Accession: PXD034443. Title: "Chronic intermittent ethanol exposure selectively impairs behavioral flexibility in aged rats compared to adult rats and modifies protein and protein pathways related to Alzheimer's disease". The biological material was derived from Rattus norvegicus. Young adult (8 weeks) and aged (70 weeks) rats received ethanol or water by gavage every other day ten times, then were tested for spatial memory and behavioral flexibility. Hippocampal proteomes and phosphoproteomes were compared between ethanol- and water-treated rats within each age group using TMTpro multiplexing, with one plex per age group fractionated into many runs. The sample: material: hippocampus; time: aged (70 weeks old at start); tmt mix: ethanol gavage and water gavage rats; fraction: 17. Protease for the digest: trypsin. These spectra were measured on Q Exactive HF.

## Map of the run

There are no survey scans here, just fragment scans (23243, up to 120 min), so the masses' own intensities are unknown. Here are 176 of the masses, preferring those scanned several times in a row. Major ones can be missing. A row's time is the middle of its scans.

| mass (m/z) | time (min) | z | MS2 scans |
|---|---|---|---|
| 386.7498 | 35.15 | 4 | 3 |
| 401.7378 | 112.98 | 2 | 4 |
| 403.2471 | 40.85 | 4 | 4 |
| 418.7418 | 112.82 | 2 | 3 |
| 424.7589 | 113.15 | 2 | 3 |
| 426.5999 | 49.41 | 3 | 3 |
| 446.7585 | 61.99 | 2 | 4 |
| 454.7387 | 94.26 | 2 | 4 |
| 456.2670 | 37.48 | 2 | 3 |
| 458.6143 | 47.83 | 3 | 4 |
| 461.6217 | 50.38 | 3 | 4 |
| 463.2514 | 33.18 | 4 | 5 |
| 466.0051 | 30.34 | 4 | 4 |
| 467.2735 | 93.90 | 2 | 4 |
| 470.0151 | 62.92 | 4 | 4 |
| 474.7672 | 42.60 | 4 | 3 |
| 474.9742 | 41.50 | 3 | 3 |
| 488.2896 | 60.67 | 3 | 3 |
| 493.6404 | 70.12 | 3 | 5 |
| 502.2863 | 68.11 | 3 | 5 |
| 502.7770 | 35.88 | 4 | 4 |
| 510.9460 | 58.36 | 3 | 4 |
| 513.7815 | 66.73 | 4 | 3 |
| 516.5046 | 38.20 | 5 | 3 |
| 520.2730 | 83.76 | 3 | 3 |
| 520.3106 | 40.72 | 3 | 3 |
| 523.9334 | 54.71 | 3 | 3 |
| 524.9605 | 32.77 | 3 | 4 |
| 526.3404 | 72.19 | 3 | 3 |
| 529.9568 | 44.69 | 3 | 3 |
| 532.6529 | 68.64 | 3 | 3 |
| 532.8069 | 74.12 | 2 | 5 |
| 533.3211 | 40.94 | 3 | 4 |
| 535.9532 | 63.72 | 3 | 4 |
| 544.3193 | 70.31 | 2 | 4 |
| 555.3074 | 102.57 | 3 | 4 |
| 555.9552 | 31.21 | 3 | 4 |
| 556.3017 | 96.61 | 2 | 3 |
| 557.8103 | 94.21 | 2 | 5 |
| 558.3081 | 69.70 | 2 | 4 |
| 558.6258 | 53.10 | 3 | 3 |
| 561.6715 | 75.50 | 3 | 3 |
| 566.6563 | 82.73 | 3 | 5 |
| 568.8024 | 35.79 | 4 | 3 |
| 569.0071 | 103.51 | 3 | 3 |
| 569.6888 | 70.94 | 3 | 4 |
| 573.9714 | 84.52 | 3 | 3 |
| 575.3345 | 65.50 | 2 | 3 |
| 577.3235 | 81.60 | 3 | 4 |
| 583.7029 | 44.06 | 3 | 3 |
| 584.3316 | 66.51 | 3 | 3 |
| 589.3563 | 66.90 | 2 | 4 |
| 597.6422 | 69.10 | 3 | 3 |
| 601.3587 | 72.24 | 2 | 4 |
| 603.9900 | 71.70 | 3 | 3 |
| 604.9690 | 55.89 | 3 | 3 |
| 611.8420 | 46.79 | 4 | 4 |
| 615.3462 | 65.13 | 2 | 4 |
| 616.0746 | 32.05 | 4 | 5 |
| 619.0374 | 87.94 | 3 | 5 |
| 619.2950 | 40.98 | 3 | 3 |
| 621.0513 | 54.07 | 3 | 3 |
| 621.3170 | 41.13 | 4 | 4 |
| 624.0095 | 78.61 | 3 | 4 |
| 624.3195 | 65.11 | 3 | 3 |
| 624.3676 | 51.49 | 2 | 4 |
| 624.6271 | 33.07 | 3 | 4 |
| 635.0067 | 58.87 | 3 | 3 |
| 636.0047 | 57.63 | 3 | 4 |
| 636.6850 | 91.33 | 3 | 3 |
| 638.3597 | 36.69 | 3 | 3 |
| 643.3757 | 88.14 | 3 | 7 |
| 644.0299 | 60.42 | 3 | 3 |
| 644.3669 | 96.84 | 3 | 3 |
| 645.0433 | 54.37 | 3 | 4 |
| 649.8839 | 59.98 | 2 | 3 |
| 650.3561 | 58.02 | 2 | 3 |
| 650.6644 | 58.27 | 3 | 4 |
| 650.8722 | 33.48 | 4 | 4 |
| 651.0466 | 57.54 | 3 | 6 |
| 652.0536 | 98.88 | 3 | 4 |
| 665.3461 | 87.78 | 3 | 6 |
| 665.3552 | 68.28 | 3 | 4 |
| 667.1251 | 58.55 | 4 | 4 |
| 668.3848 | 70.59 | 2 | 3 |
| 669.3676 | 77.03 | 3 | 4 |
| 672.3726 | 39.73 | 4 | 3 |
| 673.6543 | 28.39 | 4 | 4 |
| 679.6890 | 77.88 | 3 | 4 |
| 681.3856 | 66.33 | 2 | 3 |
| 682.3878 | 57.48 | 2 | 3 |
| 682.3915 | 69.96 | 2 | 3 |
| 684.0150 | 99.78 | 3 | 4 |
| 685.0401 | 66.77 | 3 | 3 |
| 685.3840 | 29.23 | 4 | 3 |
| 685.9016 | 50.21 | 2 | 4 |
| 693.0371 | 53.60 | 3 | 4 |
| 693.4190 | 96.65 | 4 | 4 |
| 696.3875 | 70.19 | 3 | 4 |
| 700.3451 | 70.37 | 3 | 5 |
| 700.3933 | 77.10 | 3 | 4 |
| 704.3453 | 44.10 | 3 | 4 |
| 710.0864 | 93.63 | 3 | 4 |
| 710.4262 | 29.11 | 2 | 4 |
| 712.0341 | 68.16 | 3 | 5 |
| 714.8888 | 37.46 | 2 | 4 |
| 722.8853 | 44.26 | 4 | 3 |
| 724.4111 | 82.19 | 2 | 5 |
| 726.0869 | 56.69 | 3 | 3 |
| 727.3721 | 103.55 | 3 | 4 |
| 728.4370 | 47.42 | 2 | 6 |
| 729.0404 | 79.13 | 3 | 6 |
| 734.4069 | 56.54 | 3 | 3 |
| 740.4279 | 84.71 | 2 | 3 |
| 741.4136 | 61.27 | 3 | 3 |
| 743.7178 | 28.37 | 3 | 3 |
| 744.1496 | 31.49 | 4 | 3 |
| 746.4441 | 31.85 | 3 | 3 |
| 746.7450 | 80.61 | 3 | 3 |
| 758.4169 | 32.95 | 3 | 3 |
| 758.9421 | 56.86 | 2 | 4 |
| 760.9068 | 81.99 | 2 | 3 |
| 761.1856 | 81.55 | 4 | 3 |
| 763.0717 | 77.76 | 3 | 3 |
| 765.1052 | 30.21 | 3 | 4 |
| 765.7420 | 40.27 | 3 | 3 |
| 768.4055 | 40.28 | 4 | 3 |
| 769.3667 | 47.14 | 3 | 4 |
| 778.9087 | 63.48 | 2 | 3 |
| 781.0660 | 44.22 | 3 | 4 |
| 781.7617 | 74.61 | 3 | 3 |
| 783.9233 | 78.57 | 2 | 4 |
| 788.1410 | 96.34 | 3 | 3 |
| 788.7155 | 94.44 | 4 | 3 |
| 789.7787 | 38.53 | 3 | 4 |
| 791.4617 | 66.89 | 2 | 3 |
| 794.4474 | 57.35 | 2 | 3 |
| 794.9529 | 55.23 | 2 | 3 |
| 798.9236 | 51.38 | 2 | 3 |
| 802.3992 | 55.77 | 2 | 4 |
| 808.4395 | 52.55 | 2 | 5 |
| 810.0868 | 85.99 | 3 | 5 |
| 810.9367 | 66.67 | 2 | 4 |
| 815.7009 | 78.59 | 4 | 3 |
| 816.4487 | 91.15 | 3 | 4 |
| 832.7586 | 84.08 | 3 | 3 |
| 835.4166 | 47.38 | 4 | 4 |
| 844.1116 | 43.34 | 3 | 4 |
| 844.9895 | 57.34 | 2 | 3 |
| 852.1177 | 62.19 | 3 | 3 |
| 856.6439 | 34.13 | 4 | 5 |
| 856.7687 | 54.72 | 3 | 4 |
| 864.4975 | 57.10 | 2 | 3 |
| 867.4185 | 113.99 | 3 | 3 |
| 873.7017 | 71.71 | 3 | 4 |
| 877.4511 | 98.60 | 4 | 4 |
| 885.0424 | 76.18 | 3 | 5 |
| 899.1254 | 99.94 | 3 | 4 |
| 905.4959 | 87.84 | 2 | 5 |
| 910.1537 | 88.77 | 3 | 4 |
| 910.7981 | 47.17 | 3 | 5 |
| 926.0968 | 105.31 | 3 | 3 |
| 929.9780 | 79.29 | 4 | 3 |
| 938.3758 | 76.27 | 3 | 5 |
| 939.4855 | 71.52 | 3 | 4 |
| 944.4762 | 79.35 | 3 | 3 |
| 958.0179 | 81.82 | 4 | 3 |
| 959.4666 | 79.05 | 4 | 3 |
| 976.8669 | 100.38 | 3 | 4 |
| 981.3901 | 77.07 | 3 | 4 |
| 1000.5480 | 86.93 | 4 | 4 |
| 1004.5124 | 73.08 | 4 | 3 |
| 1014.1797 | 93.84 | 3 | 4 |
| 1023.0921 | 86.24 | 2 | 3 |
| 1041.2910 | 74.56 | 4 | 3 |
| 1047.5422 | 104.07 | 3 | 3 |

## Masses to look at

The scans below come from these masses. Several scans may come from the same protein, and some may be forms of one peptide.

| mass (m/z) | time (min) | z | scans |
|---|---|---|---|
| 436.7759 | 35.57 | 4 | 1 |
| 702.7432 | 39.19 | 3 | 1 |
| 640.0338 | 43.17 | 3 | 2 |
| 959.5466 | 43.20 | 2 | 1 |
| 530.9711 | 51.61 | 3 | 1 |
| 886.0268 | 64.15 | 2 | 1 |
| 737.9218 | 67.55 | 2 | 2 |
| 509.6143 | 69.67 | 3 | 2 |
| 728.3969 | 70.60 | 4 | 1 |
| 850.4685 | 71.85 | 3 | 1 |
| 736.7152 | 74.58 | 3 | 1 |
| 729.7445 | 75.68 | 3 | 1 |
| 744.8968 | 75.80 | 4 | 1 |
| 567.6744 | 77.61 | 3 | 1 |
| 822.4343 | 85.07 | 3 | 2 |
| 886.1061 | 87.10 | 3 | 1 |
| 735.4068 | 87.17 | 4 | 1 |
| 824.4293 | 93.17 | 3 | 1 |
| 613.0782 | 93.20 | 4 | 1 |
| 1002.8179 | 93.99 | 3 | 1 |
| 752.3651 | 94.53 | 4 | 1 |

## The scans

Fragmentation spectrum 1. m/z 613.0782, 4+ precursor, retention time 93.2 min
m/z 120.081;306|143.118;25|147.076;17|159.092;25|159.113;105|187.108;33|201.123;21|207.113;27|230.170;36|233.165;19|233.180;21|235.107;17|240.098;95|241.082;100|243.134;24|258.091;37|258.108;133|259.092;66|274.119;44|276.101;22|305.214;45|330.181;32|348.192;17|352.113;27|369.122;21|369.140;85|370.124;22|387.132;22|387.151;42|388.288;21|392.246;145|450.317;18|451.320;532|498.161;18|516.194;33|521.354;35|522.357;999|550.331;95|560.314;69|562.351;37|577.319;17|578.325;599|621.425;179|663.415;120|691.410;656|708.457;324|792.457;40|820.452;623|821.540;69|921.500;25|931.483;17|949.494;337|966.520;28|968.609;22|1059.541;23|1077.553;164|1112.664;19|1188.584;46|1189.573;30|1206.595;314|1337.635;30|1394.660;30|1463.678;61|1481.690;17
Assigned peaks: 451.32: y(1), 522.36: y(2), 621.43: y(3), 708.46: y(4), 821.54: y(5), 968.61: y(6), 1112.66: y(8), 392.25: b(1), 578.33: b(2), 691.41: b(3), 820.45: b(4), 949.49: b(5), 1077.55: b(6), 1206.60: b(7), 1337.64: b(8), 1394.66: b(9), 1481.69: b(10), 560.31: b(2)-H2O, 931.48: b(5)-H2O, 1059.54: b(6)-H2O, 1188.58: b(7)-H2O, 1189.57: b(7)-NH3, 1463.68: b(10)-H2O, 550.33: a(2), 663.42: a(3), 792.46: a(4), 921.50: a(5), 159.11: internal-SV-CO, 187.11: internal-SV, 201.12: internal-LS, 207.11: internal-SF-CO, 235.11: internal-SF, 240.10: internal-EQ-H2O, 241.08: internal-EE-H2O, 243.13: internal-IE, 258.09: internal-MGS-H2O, 258.11: internal-EQ, 259.09: internal-EE, 276.10: internal-MGS, 330.18: internal-SFL-H2O, 348.19: internal-SFL, 369.14: internal-EEQ-H2O, 387.15: internal-EEQ, 516.19: internal-EEQE, 120.08: imm F, 159.09: imm W, 305.21: whole tag
Best match: (tmtpro)-SWIEEQEMGSFLSVAK(tmtpro) - 0.99

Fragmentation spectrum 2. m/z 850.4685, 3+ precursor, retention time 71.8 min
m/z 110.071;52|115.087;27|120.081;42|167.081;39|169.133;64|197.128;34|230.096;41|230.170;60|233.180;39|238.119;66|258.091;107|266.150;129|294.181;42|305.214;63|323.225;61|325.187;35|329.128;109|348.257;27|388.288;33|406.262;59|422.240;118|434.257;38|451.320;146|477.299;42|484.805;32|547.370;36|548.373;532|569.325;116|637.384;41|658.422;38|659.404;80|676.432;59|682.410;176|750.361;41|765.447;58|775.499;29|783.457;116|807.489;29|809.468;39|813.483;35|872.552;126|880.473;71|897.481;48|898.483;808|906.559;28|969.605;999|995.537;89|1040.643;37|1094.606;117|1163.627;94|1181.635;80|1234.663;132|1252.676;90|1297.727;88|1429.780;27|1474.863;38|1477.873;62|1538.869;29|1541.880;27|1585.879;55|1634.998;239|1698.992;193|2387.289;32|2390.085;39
Assigned peaks: 451.32: y(1), 548.37: y(2), 676.43: y(3), 775.50: y(4), 872.55: y(5), 969.61: y(6), 1040.64: y(7), 1297.73: y(9), 406.26: b(1), 569.33: b(2), 682.41: b(3), 783.46: b(4), 898.48: b(5), 995.54: b(6), 1094.61: b(7), 1181.64: b(8), 1252.68: b(9), 658.42: y(3)-H2O, 659.40: y(3)-NH3, 765.45: b(4)-H2O, 880.47: b(5)-H2O, 1163.63: b(8)-H2O, 1234.66: b(9)-H2O, 169.13: internal-PV-CO, 197.13: internal-PV, 230.10: internal-PC(cam)-CO, 258.09: internal-PC(cam), 266.15: internal-APP, 294.18: internal-PPV, 325.19: internal-PVQ, 329.13: internal-APC(cam), 422.24: internal-PPVQ, 305.21: whole tag
Best match: (tmtpro)-TYITDPVSAPC(cam)APPVQPK(tmtpro) - 0.99

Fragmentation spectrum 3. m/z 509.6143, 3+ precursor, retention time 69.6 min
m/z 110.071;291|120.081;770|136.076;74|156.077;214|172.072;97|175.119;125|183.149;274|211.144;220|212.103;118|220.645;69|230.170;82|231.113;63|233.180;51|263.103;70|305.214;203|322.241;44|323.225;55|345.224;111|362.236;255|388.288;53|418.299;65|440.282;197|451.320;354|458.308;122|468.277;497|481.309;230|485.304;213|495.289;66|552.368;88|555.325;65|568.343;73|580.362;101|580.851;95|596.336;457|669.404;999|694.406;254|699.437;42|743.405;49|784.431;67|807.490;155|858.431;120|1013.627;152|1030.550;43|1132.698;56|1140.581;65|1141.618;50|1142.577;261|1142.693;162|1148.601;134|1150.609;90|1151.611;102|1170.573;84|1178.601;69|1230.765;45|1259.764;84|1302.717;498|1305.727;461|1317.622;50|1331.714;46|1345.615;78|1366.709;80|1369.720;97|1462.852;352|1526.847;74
Assigned peaks: 175.12: y(1), 345.22: y(3), 458.31: y(4), 669.40: y(6), 784.43: y(7), 468.28: b(1), 596.34: b(2), 743.41: b(3), 858.43: b(4), 555.33: y(5)-NH3, 440.28: a(1), 568.34: a(2), 495.29: internal-PNLGI, 120.08: imm F, 136.08: imm Y, 305.21: whole tag
Best match: (tmtpro)-YQFDPNLGIR - 0.99

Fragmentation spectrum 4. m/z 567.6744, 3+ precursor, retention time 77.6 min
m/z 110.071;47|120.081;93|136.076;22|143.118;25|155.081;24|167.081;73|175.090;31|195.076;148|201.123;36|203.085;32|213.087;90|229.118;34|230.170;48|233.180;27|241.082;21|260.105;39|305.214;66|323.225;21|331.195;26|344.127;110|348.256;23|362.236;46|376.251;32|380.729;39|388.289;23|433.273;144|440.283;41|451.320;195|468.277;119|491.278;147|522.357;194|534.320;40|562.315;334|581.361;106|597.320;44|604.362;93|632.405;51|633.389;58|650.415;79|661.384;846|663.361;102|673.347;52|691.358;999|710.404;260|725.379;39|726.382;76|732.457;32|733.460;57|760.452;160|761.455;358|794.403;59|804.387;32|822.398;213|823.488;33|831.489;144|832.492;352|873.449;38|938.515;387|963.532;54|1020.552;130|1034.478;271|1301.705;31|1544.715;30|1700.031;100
Assigned peaks: 451.32: y(1), 522.36: y(2), 650.42: y(3), 468.28: b(1), 581.36: b(2), 710.40: b(3), 823.49: b(4), 938.52: b(5), 632.41: y(3)-H2O, 633.39: y(3)-NH3, 440.28: a(1), 136.08: imm Y, 305.21: whole tag
Best match: (tmtpro)-YLELDIQAK(tmtpro) - 0.99

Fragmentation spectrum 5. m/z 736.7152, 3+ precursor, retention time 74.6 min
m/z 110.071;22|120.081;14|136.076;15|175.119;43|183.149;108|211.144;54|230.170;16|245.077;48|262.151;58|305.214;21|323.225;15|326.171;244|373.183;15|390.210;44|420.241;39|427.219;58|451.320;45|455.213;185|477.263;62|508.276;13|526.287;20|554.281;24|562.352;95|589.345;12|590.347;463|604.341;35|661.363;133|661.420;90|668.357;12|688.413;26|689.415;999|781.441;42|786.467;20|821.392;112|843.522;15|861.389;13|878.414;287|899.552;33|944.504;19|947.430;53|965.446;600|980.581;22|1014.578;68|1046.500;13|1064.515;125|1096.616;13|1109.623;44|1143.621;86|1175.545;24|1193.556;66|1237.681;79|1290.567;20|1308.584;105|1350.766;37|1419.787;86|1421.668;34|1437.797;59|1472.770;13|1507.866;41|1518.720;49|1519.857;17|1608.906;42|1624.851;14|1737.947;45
Assigned peaks: 175.12: y(1), 262.15: y(2), 390.21: y(3), 604.34: y(5), 661.36: y(6), 821.39: y(7), 878.41: y(8), 965.45: y(9), 1064.52: y(10), 1193.56: y(11), 1308.58: y(12), 1421.67: y(13), 1518.72: y(14), 420.24: b(1), 477.26: b(2), 590.35: b(3), 689.42: b(4), 786.47: b(5), 899.55: b(6), 1014.58: b(7), 1143.62: b(8), 373.18: y(3)-NH3, 861.39: y(8)-NH3, 947.43: y(9)-H2O, 1046.50: y(10)-H2O, 1175.55: y(11)-H2O, 1290.57: y(12)-H2O, 562.35: a(3), 661.42: a(4), 183.15: internal-PL-CO, 211.14: internal-PL, 245.08: internal-DE, 326.17: internal-PLD, 455.21: internal-PLDE, 554.28: internal-PLDEV, 305.21: whole tag
Best match: (tmtpro)-DGLVPLDEVSGC(cam)GTLQSR picked at isotope +1 - 0.99

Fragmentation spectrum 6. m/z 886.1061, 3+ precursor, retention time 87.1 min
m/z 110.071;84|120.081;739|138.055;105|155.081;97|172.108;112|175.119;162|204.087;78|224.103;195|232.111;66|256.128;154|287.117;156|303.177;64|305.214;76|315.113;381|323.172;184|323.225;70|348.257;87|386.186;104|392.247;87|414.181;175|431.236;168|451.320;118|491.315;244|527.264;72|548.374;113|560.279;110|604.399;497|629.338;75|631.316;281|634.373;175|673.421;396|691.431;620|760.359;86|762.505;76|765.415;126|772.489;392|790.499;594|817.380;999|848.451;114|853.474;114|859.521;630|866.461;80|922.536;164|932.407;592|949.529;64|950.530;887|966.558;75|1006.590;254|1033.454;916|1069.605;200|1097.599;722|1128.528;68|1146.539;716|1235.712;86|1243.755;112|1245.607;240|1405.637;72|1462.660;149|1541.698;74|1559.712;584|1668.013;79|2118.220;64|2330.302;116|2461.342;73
Assigned peaks: 175.12: y(1), 303.18: y(2), 431.24: y(3), 560.28: y(4), 631.32: y(5), 760.36: y(6), 817.38: y(7), 932.41: y(8), 1033.45: y(9), 1146.54: y(10), 1245.61: y(11), 1405.64: y(12), 1462.66: y(13), 1559.71: y(14), 392.25: b(1), 491.32: b(2), 604.40: b(3), 691.43: b(4), 790.50: b(5), 950.53: b(6), 1097.60: b(7), 1128.53: y(10)-H2O, 1541.70: y(14)-H2O, 673.42: b(4)-H2O, 772.49: b(5)-H2O, 762.51: a(5), 922.54: a(6), 1069.61: a(7), 155.08: internal-PG, 315.11: internal-PGC(cam), 414.18: internal-PGC(cam)V, 527.26: internal-PGC(cam)VL, 120.08: imm F, 305.21: whole tag
Best match: (tmtpro)-SVLSVC(cam)FPGC(cam)VLTN(deam)GEAEQQR - 0.99

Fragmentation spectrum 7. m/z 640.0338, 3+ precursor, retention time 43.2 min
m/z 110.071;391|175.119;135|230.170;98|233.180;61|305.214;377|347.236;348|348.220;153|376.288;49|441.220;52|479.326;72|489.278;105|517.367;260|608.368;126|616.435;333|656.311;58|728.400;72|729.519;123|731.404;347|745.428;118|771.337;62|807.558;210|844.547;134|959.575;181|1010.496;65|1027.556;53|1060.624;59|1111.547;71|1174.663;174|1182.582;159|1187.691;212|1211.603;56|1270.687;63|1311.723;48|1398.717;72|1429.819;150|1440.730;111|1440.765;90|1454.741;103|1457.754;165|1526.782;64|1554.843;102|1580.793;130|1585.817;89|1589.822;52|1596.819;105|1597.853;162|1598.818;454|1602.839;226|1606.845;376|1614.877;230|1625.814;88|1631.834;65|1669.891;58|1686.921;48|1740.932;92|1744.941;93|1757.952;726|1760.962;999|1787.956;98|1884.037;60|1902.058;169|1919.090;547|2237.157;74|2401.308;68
Assigned peaks: 175.12: y(1), 489.28: y(4), 731.40: y(6), 1187.69: b(5), 1429.82: b(7), 305.21: whole tag
Best match: (tmtpro)-K(tmtpro)ATYDIEVNTR - 0.90

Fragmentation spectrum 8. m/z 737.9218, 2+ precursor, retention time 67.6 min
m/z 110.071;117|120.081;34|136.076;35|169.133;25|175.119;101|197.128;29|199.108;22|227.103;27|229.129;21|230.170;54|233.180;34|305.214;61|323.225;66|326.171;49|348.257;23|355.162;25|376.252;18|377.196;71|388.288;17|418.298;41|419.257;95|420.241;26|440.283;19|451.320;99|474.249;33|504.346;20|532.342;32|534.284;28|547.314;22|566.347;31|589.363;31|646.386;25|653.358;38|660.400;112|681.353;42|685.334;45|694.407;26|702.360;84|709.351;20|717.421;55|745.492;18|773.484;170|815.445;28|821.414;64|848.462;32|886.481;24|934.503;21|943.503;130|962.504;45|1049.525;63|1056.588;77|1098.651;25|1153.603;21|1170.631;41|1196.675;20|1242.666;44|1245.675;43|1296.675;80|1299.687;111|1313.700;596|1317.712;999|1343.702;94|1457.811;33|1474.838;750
Assigned peaks: 175.12: y(1), 377.20: y(3), 702.36: y(6), 815.45: y(7), 886.48: y(8), 943.50: y(9), 1056.59: y(10), 419.26: b(1), 532.34: b(2), 589.36: b(3), 660.40: b(4), 773.48: b(5), 1098.65: b(8), 229.13: y(2)-NH3, 685.33: y(6)-NH3, 504.35: a(2), 745.49: a(5), 1474.84: precursor, 326.17: internal-PVE, 305.21: whole tag
Best match: (tmtpro)-NIGALPVEMAR - 0.99

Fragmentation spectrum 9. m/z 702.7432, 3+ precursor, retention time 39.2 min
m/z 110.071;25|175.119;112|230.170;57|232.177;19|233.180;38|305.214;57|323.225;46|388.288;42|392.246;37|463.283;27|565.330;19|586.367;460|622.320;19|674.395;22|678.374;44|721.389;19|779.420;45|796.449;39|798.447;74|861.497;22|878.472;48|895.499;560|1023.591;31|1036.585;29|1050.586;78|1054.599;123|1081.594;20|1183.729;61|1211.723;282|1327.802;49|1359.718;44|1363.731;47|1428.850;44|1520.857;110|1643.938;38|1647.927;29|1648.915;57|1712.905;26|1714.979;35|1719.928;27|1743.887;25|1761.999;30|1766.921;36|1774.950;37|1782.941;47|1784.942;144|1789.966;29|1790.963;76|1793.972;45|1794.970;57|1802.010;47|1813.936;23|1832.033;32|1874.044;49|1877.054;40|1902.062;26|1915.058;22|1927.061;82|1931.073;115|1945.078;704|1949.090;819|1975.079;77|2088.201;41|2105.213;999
Assigned peaks: 175.12: y(1), 586.37: y(6), 798.45: y(8), 895.50: y(9), 1327.80: y(10), 1428.85: y(11), 1643.94: y(13), 1714.98: y(14), 392.25: b(1), 463.28: b(2), 678.37: b(4), 779.42: b(5), 1211.72: b(6), 1520.86: b(9), 1648.92: b(11), 1762.00: b(12), 878.47: y(9)-NH3, 1183.73: a(6), 305.21: whole tag
Best match: (tmtpro)-SASQTK(tmtpro)PPDGALAVR - 0.99

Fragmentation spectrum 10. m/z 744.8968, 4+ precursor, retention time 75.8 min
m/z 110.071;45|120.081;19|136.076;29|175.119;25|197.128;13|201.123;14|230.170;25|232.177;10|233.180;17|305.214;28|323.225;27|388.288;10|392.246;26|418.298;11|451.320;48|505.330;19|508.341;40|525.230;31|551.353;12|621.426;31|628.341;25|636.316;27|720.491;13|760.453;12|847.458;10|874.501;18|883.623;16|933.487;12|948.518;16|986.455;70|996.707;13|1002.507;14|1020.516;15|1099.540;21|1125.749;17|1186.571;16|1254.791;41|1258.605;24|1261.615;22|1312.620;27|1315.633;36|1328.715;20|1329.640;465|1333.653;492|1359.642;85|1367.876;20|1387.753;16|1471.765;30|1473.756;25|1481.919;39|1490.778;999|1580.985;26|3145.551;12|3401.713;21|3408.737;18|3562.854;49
Assigned peaks: 451.32: y(1), 508.34: y(2), 621.43: y(3), 720.49: y(4), 636.32: b(3), 933.49: b(6), 1020.52: b(7), 1002.51: b(7)-H2O, 305.21: whole tag
Best match: (tmtpro)-EDSPLSSPSSQPGTPDEQLVLGK(tmtpro) - 0.90

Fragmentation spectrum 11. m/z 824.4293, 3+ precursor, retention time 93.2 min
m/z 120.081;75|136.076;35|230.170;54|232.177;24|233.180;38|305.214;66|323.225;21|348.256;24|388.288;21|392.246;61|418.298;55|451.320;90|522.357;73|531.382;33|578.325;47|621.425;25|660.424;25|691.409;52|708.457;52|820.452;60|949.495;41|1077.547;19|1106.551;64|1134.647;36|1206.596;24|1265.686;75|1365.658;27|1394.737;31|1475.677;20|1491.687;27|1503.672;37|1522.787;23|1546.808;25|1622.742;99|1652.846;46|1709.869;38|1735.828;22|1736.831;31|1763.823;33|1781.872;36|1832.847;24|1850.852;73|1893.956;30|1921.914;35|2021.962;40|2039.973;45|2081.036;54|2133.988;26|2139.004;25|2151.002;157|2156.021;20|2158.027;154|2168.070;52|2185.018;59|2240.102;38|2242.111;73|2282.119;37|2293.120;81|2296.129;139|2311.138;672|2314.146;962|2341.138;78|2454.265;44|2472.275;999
Assigned peaks: no assignments
Best match: no peptide assigned

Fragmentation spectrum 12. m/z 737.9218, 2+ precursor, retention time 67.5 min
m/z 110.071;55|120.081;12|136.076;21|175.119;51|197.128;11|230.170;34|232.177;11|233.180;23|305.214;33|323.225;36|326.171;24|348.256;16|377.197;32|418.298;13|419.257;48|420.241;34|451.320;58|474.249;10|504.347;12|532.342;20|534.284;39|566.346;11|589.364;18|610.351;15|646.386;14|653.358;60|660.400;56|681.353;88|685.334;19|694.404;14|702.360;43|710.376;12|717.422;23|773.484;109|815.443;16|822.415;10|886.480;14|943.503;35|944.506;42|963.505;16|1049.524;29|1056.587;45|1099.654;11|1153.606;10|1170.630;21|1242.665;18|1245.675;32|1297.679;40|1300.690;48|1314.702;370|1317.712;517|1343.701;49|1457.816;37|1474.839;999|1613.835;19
Same precursor as scan 8 and at about the same time. Recurring here: that scan's b(5), y(1), y(3), y(6), y(7), y(8), y(9) and y(10).
Assigned peaks: 175.12: y(1), 377.20: y(3), 702.36: y(6), 815.44: y(7), 886.48: y(8), 943.50: y(9), 1056.59: y(10), 419.26: b(1), 532.34: b(2), 589.36: b(3), 660.40: b(4), 773.48: b(5), 685.33: y(6)-NH3, 504.35: a(2), 1474.84: precursor, 305.21: whole tag, 944.51: y(9) iso1
Best match: (tmtpro)-NIGALPVEMAR - 0.90

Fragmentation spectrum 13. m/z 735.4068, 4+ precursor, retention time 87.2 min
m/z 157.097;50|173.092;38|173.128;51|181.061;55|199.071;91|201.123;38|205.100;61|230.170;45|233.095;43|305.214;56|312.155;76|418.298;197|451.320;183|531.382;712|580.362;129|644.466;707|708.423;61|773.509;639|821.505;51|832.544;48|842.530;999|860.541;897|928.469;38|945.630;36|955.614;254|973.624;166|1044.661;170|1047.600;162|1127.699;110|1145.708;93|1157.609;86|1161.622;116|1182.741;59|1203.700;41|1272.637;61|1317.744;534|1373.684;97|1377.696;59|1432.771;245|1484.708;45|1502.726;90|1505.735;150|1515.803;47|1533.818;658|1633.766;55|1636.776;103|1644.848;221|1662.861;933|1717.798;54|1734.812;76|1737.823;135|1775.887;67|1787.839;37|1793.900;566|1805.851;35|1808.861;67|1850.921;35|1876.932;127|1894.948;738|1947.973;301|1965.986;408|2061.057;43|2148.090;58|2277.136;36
Assigned peaks: 451.32: y(1), 580.36: y(2), 708.42: y(3), 821.51: y(4), 1047.60: y(6), 1203.70: y(7), 1317.74: y(8), 1432.77: y(9), 1533.82: y(10), 1662.86: y(11), 1793.90: y(12), 1894.95: y(13), 1965.99: y(14), 418.30: b(1), 531.38: b(2), 644.47: b(3), 773.51: b(4), 860.54: b(5), 973.62: b(6), 1044.66: b(7), 1145.71: b(8), 1515.80: y(10)-H2O, 1644.85: y(11)-H2O, 1775.89: y(12)-H2O, 1876.93: y(13)-H2O, 1947.97: y(14)-H2O, 2061.06: y(15)-H2O, 2148.09: y(16)-H2O, 2277.14: y(17)-H2O, 842.53: b(5)-H2O, 955.61: b(6)-H2O, 1127.70: b(8)-H2O, 832.54: a(5), 945.63: a(6), 173.09: internal-AT, 173.13: internal-SL-CO, 201.12: internal-SL, 205.10: internal-TM-CO, 233.10: internal-TM, 305.21: whole tag
Best match: (tmtpro)-LLIESLATMETDNRPELQEK(tmtpro) - 0.99

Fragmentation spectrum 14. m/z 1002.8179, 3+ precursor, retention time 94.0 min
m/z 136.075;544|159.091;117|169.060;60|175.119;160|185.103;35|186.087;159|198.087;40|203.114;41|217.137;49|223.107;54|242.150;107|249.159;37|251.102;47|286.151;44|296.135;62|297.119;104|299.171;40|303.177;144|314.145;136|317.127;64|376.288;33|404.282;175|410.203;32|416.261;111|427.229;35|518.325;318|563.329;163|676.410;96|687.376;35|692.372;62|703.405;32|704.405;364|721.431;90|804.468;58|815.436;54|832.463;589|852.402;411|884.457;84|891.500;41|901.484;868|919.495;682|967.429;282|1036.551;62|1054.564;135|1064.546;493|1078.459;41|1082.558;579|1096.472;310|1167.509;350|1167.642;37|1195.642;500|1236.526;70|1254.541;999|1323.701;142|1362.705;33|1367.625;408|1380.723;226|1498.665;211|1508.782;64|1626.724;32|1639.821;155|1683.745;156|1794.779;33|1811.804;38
Assigned peaks: 175.12: y(1), 303.18: y(2), 416.26: y(3), 563.33: y(4), 692.37: y(5), 852.40: y(6), 967.43: y(7), 1096.47: y(8), 1167.51: y(9), 1254.54: y(10), 1367.63: y(11), 1498.67: y(12), 1626.72: y(13), 1683.75: y(14), 1811.80: y(15), 404.28: b(1), 518.33: b(2), 704.41: b(3), 832.46: b(4), 919.50: b(5), 1082.56: b(6), 1195.64: b(7), 1323.70: b(8), 1380.72: b(9), 1508.78: b(10), 1639.82: b(11), 286.15: y(2)-NH3, 1078.46: y(8)-H2O, 1236.53: y(10)-H2O, 1794.78: y(15)-NH3, 687.38: b(3)-NH3, 815.44: b(4)-NH3, 901.48: b(5)-H2O, 1064.55: b(6)-H2O, 1362.71: b(9)-H2O, 376.29: a(1), 676.41: a(3), 804.47: a(4), 891.50: a(5), 1054.56: a(6), 1167.64: a(7), 186.09: internal-QG, 223.11: internal-SY-CO, 242.15: internal-LQ, 251.10: internal-SY, 299.17: internal-LQG, 314.15: internal-QGQ, 317.13: internal-GQM, 427.23: internal-LQGQ, 136.08: imm Y, 159.09: imm W
Best match: (tmtpro)-VNWQSYLQGQMISAEDC(cam)EFIQR - 0.99

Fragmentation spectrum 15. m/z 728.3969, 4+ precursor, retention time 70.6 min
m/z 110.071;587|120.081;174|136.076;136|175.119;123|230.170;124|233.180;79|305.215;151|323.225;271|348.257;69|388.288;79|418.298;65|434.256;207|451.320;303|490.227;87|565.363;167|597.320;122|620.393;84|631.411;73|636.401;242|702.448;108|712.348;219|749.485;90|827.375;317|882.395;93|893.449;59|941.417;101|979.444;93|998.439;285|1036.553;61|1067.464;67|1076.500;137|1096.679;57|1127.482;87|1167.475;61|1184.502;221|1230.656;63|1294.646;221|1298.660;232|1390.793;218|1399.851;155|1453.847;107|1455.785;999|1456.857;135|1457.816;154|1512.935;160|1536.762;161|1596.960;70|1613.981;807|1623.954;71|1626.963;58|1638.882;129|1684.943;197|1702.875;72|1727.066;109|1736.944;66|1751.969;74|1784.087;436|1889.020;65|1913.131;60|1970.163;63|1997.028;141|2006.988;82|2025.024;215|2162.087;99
Assigned peaks: 451.32: y(1), 565.36: y(2), 636.40: y(3), 749.49: y(4), 1096.68: y(7), 1399.85: y(9), 1512.94: y(10), 1613.98: y(11), 1727.07: y(12), 1784.09: y(13), 1913.13: y(14), 1970.16: y(15), 434.26: b(1), 597.32: b(2), 712.35: b(3), 827.38: b(4), 941.42: b(5), 998.44: b(6), 1127.48: b(7), 1184.50: b(8), 2025.02: b(15), 2162.09: b(16), 1596.96: y(11)-NH3, 1230.66: y(19)-NH3^2, 1167.48: b(8)-NH3, 1997.03: a(15), 1455.79: precursor^2, 110.07: imm H, 120.08: imm F, 136.08: imm Y, 305.22: whole tag
Best match: (tmtpro)-EYDDNGEGITIFRPLHLANK(tmtpro) - 0.99

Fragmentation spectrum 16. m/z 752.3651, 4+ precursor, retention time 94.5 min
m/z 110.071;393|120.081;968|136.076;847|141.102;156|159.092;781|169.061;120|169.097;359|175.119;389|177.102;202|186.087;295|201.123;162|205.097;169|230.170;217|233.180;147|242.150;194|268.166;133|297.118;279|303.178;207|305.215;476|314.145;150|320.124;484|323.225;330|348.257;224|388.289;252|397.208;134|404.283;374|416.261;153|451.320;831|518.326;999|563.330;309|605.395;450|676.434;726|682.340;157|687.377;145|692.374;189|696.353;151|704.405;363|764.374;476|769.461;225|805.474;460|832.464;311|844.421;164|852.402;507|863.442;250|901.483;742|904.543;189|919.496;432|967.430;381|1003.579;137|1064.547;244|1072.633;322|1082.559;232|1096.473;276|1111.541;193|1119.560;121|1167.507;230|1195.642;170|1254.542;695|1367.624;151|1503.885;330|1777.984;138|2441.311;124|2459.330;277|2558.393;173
Same neutral mass as scan 14, at another charge. Shared peaks include that scan's y(4), y(5), y(6), y(7), y(8), y(9), y(10) and y(11).
Assigned peaks: 175.12: y(1), 303.18: y(2), 416.26: y(3), 563.33: y(4), 692.37: y(5), 852.40: y(6), 967.43: y(7), 1096.47: y(8), 1167.51: y(9), 1254.54: y(10), 1367.62: y(11), 404.28: b(1), 518.33: b(2), 704.41: b(3), 832.46: b(4), 919.50: b(5), 1082.56: b(6), 1195.64: b(7), 687.38: b(3)-NH3, 901.48: b(5)-H2O, 1064.55: b(6)-H2O, 186.09: internal-QG, 201.12: internal-IS, 242.15: internal-LQ, 314.15: internal-QGQ, 120.08: imm F, 136.08: imm Y, 159.09: imm W, 305.22: whole tag
Best match: (tmtpro)-VNWQSYLQGQMISAEDC(cam)EFIQR - 0.99

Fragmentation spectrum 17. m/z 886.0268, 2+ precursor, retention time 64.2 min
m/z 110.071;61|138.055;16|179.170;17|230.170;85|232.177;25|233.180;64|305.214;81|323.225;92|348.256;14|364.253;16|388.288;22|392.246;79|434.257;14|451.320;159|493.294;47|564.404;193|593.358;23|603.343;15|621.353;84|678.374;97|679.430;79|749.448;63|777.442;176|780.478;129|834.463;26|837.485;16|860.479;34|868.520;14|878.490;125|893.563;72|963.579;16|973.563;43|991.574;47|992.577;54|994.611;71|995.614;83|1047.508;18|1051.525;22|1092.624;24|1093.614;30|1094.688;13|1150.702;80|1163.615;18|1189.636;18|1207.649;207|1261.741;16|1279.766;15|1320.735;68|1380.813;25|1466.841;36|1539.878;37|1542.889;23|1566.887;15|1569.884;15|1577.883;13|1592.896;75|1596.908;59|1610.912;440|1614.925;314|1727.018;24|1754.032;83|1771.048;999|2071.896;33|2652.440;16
Assigned peaks: 451.32: y(1), 564.40: y(2), 679.43: y(3), 780.48: y(4), 893.56: y(5), 994.61: y(6), 1150.70: y(8), 392.25: b(1), 493.29: b(2), 621.35: b(3), 678.37: b(4), 777.44: b(5), 878.49: b(6), 991.57: b(7), 1092.62: b(8), 1207.65: b(9), 1320.74: b(10), 1261.74: y(9)-NH3, 603.34: b(3)-H2O, 860.48: b(6)-H2O, 973.56: b(7)-H2O, 1189.64: b(9)-H2O, 364.25: a(1), 593.36: a(3), 749.45: a(5), 963.58: a(7), 1771.05: precursor, 305.21: whole tag, 992.58: b(7) iso1, 995.61: y(6) iso1
Best match: (tmtpro)-STQGVTLTDLK(tmtpro) - 0.99

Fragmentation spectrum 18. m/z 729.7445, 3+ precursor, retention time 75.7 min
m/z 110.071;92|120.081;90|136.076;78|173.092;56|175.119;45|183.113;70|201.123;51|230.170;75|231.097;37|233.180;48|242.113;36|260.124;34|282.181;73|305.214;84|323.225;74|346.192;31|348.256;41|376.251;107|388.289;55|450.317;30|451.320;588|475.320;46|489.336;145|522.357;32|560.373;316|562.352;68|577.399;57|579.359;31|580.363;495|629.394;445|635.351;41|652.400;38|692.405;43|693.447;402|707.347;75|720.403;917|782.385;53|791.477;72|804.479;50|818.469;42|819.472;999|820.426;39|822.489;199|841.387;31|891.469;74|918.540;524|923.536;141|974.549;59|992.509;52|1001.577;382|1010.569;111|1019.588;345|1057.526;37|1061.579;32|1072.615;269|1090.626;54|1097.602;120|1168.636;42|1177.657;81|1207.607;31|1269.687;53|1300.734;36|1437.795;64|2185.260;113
Assigned peaks: 451.32: y(1), 580.36: y(2), 693.45: y(3), 822.49: y(4), 923.54: y(5), 1010.57: y(6), 1097.60: y(7), 1168.64: y(8), 1269.69: y(9), 635.35: y(9)^2, 376.25: b(1), 489.34: b(2), 560.37: b(3), 720.40: b(4), 819.47: b(5), 918.54: b(6), 1019.59: b(7), 1090.63: b(8), 1177.66: b(9), 562.35: y(2)-H2O, 804.48: y(4)-H2O, 1001.58: b(7)-H2O, 1072.62: b(8)-H2O, 348.26: a(1), 692.41: a(4), 791.48: a(5), 173.09: internal-TA, 183.11: internal-VT-H2O, 201.12: internal-VT, 231.10: internal-TE, 242.11: internal-TAS-H2O, 260.12: internal-TAS, 305.21: whole tag
Best match: (tmtpro)-AIAC(cam)VVTASSTELEK(tmtpro) - 0.99

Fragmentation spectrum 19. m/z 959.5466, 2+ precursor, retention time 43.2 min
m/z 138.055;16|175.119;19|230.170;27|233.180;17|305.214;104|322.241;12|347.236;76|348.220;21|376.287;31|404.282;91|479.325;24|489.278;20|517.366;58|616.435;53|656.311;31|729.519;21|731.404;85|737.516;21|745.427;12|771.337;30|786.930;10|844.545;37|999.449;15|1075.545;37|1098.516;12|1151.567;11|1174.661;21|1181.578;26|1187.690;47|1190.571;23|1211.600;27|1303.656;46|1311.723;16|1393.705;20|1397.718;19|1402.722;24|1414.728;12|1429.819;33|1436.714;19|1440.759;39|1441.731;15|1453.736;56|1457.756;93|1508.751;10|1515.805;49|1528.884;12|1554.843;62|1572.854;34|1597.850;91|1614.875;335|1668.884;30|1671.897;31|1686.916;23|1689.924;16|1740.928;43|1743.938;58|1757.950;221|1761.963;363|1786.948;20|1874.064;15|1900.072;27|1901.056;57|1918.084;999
The same neutral mass as scan 7, in a different charge state and at about the same time. The peaks in common include that scan's b(5), b(7), y(1), y(4) and y(6).
Assigned peaks: 175.12: y(1), 489.28: y(4), 731.40: y(6), 1181.58: y(10), 737.52: b(1), 1187.69: b(5), 1429.82: b(7), 1528.88: b(8), 1918.08: precursor, 305.21: whole tag
Best match: (tmtpro)-K(tmtpro)ATYDIEVNTR - 0.90

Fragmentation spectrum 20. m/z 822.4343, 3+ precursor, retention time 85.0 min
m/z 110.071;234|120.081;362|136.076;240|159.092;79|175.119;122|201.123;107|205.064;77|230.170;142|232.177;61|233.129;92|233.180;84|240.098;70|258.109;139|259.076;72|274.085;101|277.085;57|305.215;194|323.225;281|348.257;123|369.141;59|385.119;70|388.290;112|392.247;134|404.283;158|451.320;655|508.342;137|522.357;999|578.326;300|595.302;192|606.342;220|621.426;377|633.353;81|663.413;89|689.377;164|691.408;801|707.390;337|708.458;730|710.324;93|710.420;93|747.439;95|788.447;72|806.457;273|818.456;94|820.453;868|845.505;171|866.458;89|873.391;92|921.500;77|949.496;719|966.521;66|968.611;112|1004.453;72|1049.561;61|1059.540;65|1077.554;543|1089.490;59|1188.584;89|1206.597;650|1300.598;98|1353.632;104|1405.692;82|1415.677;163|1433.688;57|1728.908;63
Relative to scan 1, the neutral mass is about 16.00 Da heavier. Recurring here: scan 1's b(5), b(6), b(7), y(1), y(2), y(3), y(4) and y(6). Moved by the same mass: scan 1's b(8) to 1353.63.
Assigned peaks: 451.32: y(1), 522.36: y(2), 621.43: y(3), 708.46: y(4), 968.61: y(6), 392.25: b(1), 578.33: b(2), 691.41: b(3), 820.45: b(4), 949.50: b(5), 1077.55: b(6), 1206.60: b(7), 1353.63: b(8), 1059.54: b(6)-H2O, 1188.58: b(7)-H2O, 1433.69: b(10)-CH4SO, 663.41: a(3), 921.50: a(5), 1049.56: a(6), 201.12: internal-LS, 205.06: internal-M(ox)G, 240.10: internal-EQ-H2O, 258.11: internal-EQ, 259.08: internal-EM(ox)-H2O, 277.09: internal-EM(ox), 120.08: imm F, 159.09: imm W, 305.22: whole tag
Best match: (tmtpro)-SWIEEQEM(ox)GSFLSVAK(tmtpro) - 0.99

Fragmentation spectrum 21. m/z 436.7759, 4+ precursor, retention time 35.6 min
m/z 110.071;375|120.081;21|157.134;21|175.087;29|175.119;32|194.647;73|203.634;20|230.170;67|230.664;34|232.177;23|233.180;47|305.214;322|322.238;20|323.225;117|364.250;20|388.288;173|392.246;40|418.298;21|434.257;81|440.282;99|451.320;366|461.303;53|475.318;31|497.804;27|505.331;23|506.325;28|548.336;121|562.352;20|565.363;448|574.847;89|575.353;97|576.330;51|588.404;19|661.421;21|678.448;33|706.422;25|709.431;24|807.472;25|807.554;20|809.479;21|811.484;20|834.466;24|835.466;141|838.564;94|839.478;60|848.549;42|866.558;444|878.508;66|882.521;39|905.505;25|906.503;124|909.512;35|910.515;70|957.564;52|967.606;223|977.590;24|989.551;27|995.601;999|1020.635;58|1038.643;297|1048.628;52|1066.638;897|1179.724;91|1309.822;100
Assigned peaks: 451.32: y(1), 565.36: y(2), 678.45: y(3), 434.26: b(1), 866.56: b(2), 995.60: b(3), 1066.64: b(4), 1179.72: b(5), 548.34: y(2)-NH3, 661.42: y(3)-NH3, 848.55: b(2)-H2O, 977.59: b(3)-H2O, 1048.63: b(4)-H2O, 838.56: a(2), 967.61: a(3), 1038.64: a(4), 562.35: internal-K(tmtpro)E, 305.21: whole tag
Best match: (tmtpro)-EK(tmtpro)EALNK(tmtpro) - 0.99

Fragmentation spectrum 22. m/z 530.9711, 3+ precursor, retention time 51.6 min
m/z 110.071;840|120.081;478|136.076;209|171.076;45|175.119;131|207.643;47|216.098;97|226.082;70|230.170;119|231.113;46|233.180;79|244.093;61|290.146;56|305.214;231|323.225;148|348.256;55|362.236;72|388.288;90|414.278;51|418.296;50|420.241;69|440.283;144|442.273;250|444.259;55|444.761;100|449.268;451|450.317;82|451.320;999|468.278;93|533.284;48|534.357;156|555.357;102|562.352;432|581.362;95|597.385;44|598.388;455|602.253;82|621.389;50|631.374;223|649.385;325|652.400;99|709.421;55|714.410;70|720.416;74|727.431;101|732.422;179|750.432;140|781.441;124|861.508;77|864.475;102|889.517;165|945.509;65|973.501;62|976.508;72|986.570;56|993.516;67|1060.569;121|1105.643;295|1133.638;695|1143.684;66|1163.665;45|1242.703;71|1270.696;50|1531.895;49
Assigned peaks: 451.32: y(1), 598.39: y(2), 727.43: y(3), 362.24: b(1), 449.27: b(2), 562.35: b(3), 649.39: b(4), 750.43: b(5), 864.48: b(6), 993.52: b(7), 581.36: y(2)-NH3, 709.42: y(3)-H2O, 631.37: b(4)-H2O, 732.42: b(5)-H2O, 534.36: a(3), 621.39: a(4), 216.10: internal-TN, 226.08: internal-NE-H2O, 244.09: internal-NE, 120.08: imm F, 305.21: whole tag
Best match: (tmtpro)-GSLSTNEFK(tmtpro) - 0.99

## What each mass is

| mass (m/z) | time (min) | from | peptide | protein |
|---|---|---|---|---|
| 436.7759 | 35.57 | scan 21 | (tmtpro)-EK(tmtpro)EALNK(tmtpro) | Ocrl |
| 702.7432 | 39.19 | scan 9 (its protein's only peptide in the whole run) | (tmtpro)-SASQTK(tmtpro)PPDGALAVR | Grip1 (rests on one peptide) |
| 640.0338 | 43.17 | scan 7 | (tmtpro)-K(tmtpro)ATYDIEVNTR | Flot1 |
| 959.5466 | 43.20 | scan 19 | (tmtpro)-K(tmtpro)ATYDIEVNTR | Flot1 |
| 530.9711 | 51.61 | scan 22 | (tmtpro)-GSLSTNEFK(tmtpro) | S100a13 |
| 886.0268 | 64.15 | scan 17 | (tmtpro)-STQGVTLTDLK(tmtpro) | Ppp1r12c |
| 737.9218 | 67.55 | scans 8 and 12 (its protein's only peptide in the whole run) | (tmtpro)-NIGALPVEMAR | Mast1 (rests on one peptide) |
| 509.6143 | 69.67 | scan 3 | (tmtpro)-YQFDPNLGIR | Ecpas |
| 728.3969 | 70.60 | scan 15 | (tmtpro)-EYDDNGEGITIFRPLHLANK(tmtpro) | Pdia3 |
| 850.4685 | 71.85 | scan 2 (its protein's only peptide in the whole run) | (tmtpro)-TYITDPVSAPC(cam)APPVQPK(tmtpro) | Lpp (rests on one peptide) |
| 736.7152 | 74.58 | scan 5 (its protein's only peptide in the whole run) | (tmtpro)-DGLVPLDEVSGC(cam)GTLQSR picked at isotope +1 | Sphk2 (rests on one peptide) |
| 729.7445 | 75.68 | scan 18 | (tmtpro)-AIAC(cam)VVTASSTELEK(tmtpro) | Ecpas |
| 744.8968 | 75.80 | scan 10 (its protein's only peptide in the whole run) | (tmtpro)-EDSPLSSPSSQPGTPDEQLVLGK(tmtpro) | Ermn (rests on one peptide) |
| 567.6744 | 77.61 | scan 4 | (tmtpro)-YLELDIQAK(tmtpro) | Ccdc141 |
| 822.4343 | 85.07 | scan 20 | (tmtpro)-SWIEEQEM(ox)GSFLSVAK(tmtpro) | Lap3 |
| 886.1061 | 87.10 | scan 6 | (tmtpro)-SVLSVC(cam)FPGC(cam)VLTN(deam)GEAEQQR | Gna13 |
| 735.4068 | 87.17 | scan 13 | (tmtpro)-LLIESLATMETDNRPELQEK(tmtpro) | Ecpas |
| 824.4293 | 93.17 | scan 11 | unlabelled | - |
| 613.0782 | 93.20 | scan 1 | (tmtpro)-SWIEEQEMGSFLSVAK(tmtpro) | Lap3 |
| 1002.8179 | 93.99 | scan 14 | (tmtpro)-VNWQSYLQGQMISAEDC(cam)EFIQR | Atp6v1h |
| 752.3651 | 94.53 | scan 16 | (tmtpro)-VNWQSYLQGQMISAEDC(cam)EFIQR | Atp6v1h |

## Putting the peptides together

- Scans 3, 13 and 18: 3 peptides of Proteasome adapter and scaffold protein ECM29 (Ecpas, A0A8I6AH81). These scans cover residues 1130-1139, 1591-1605 and 1814-1833 of its 1845 residues.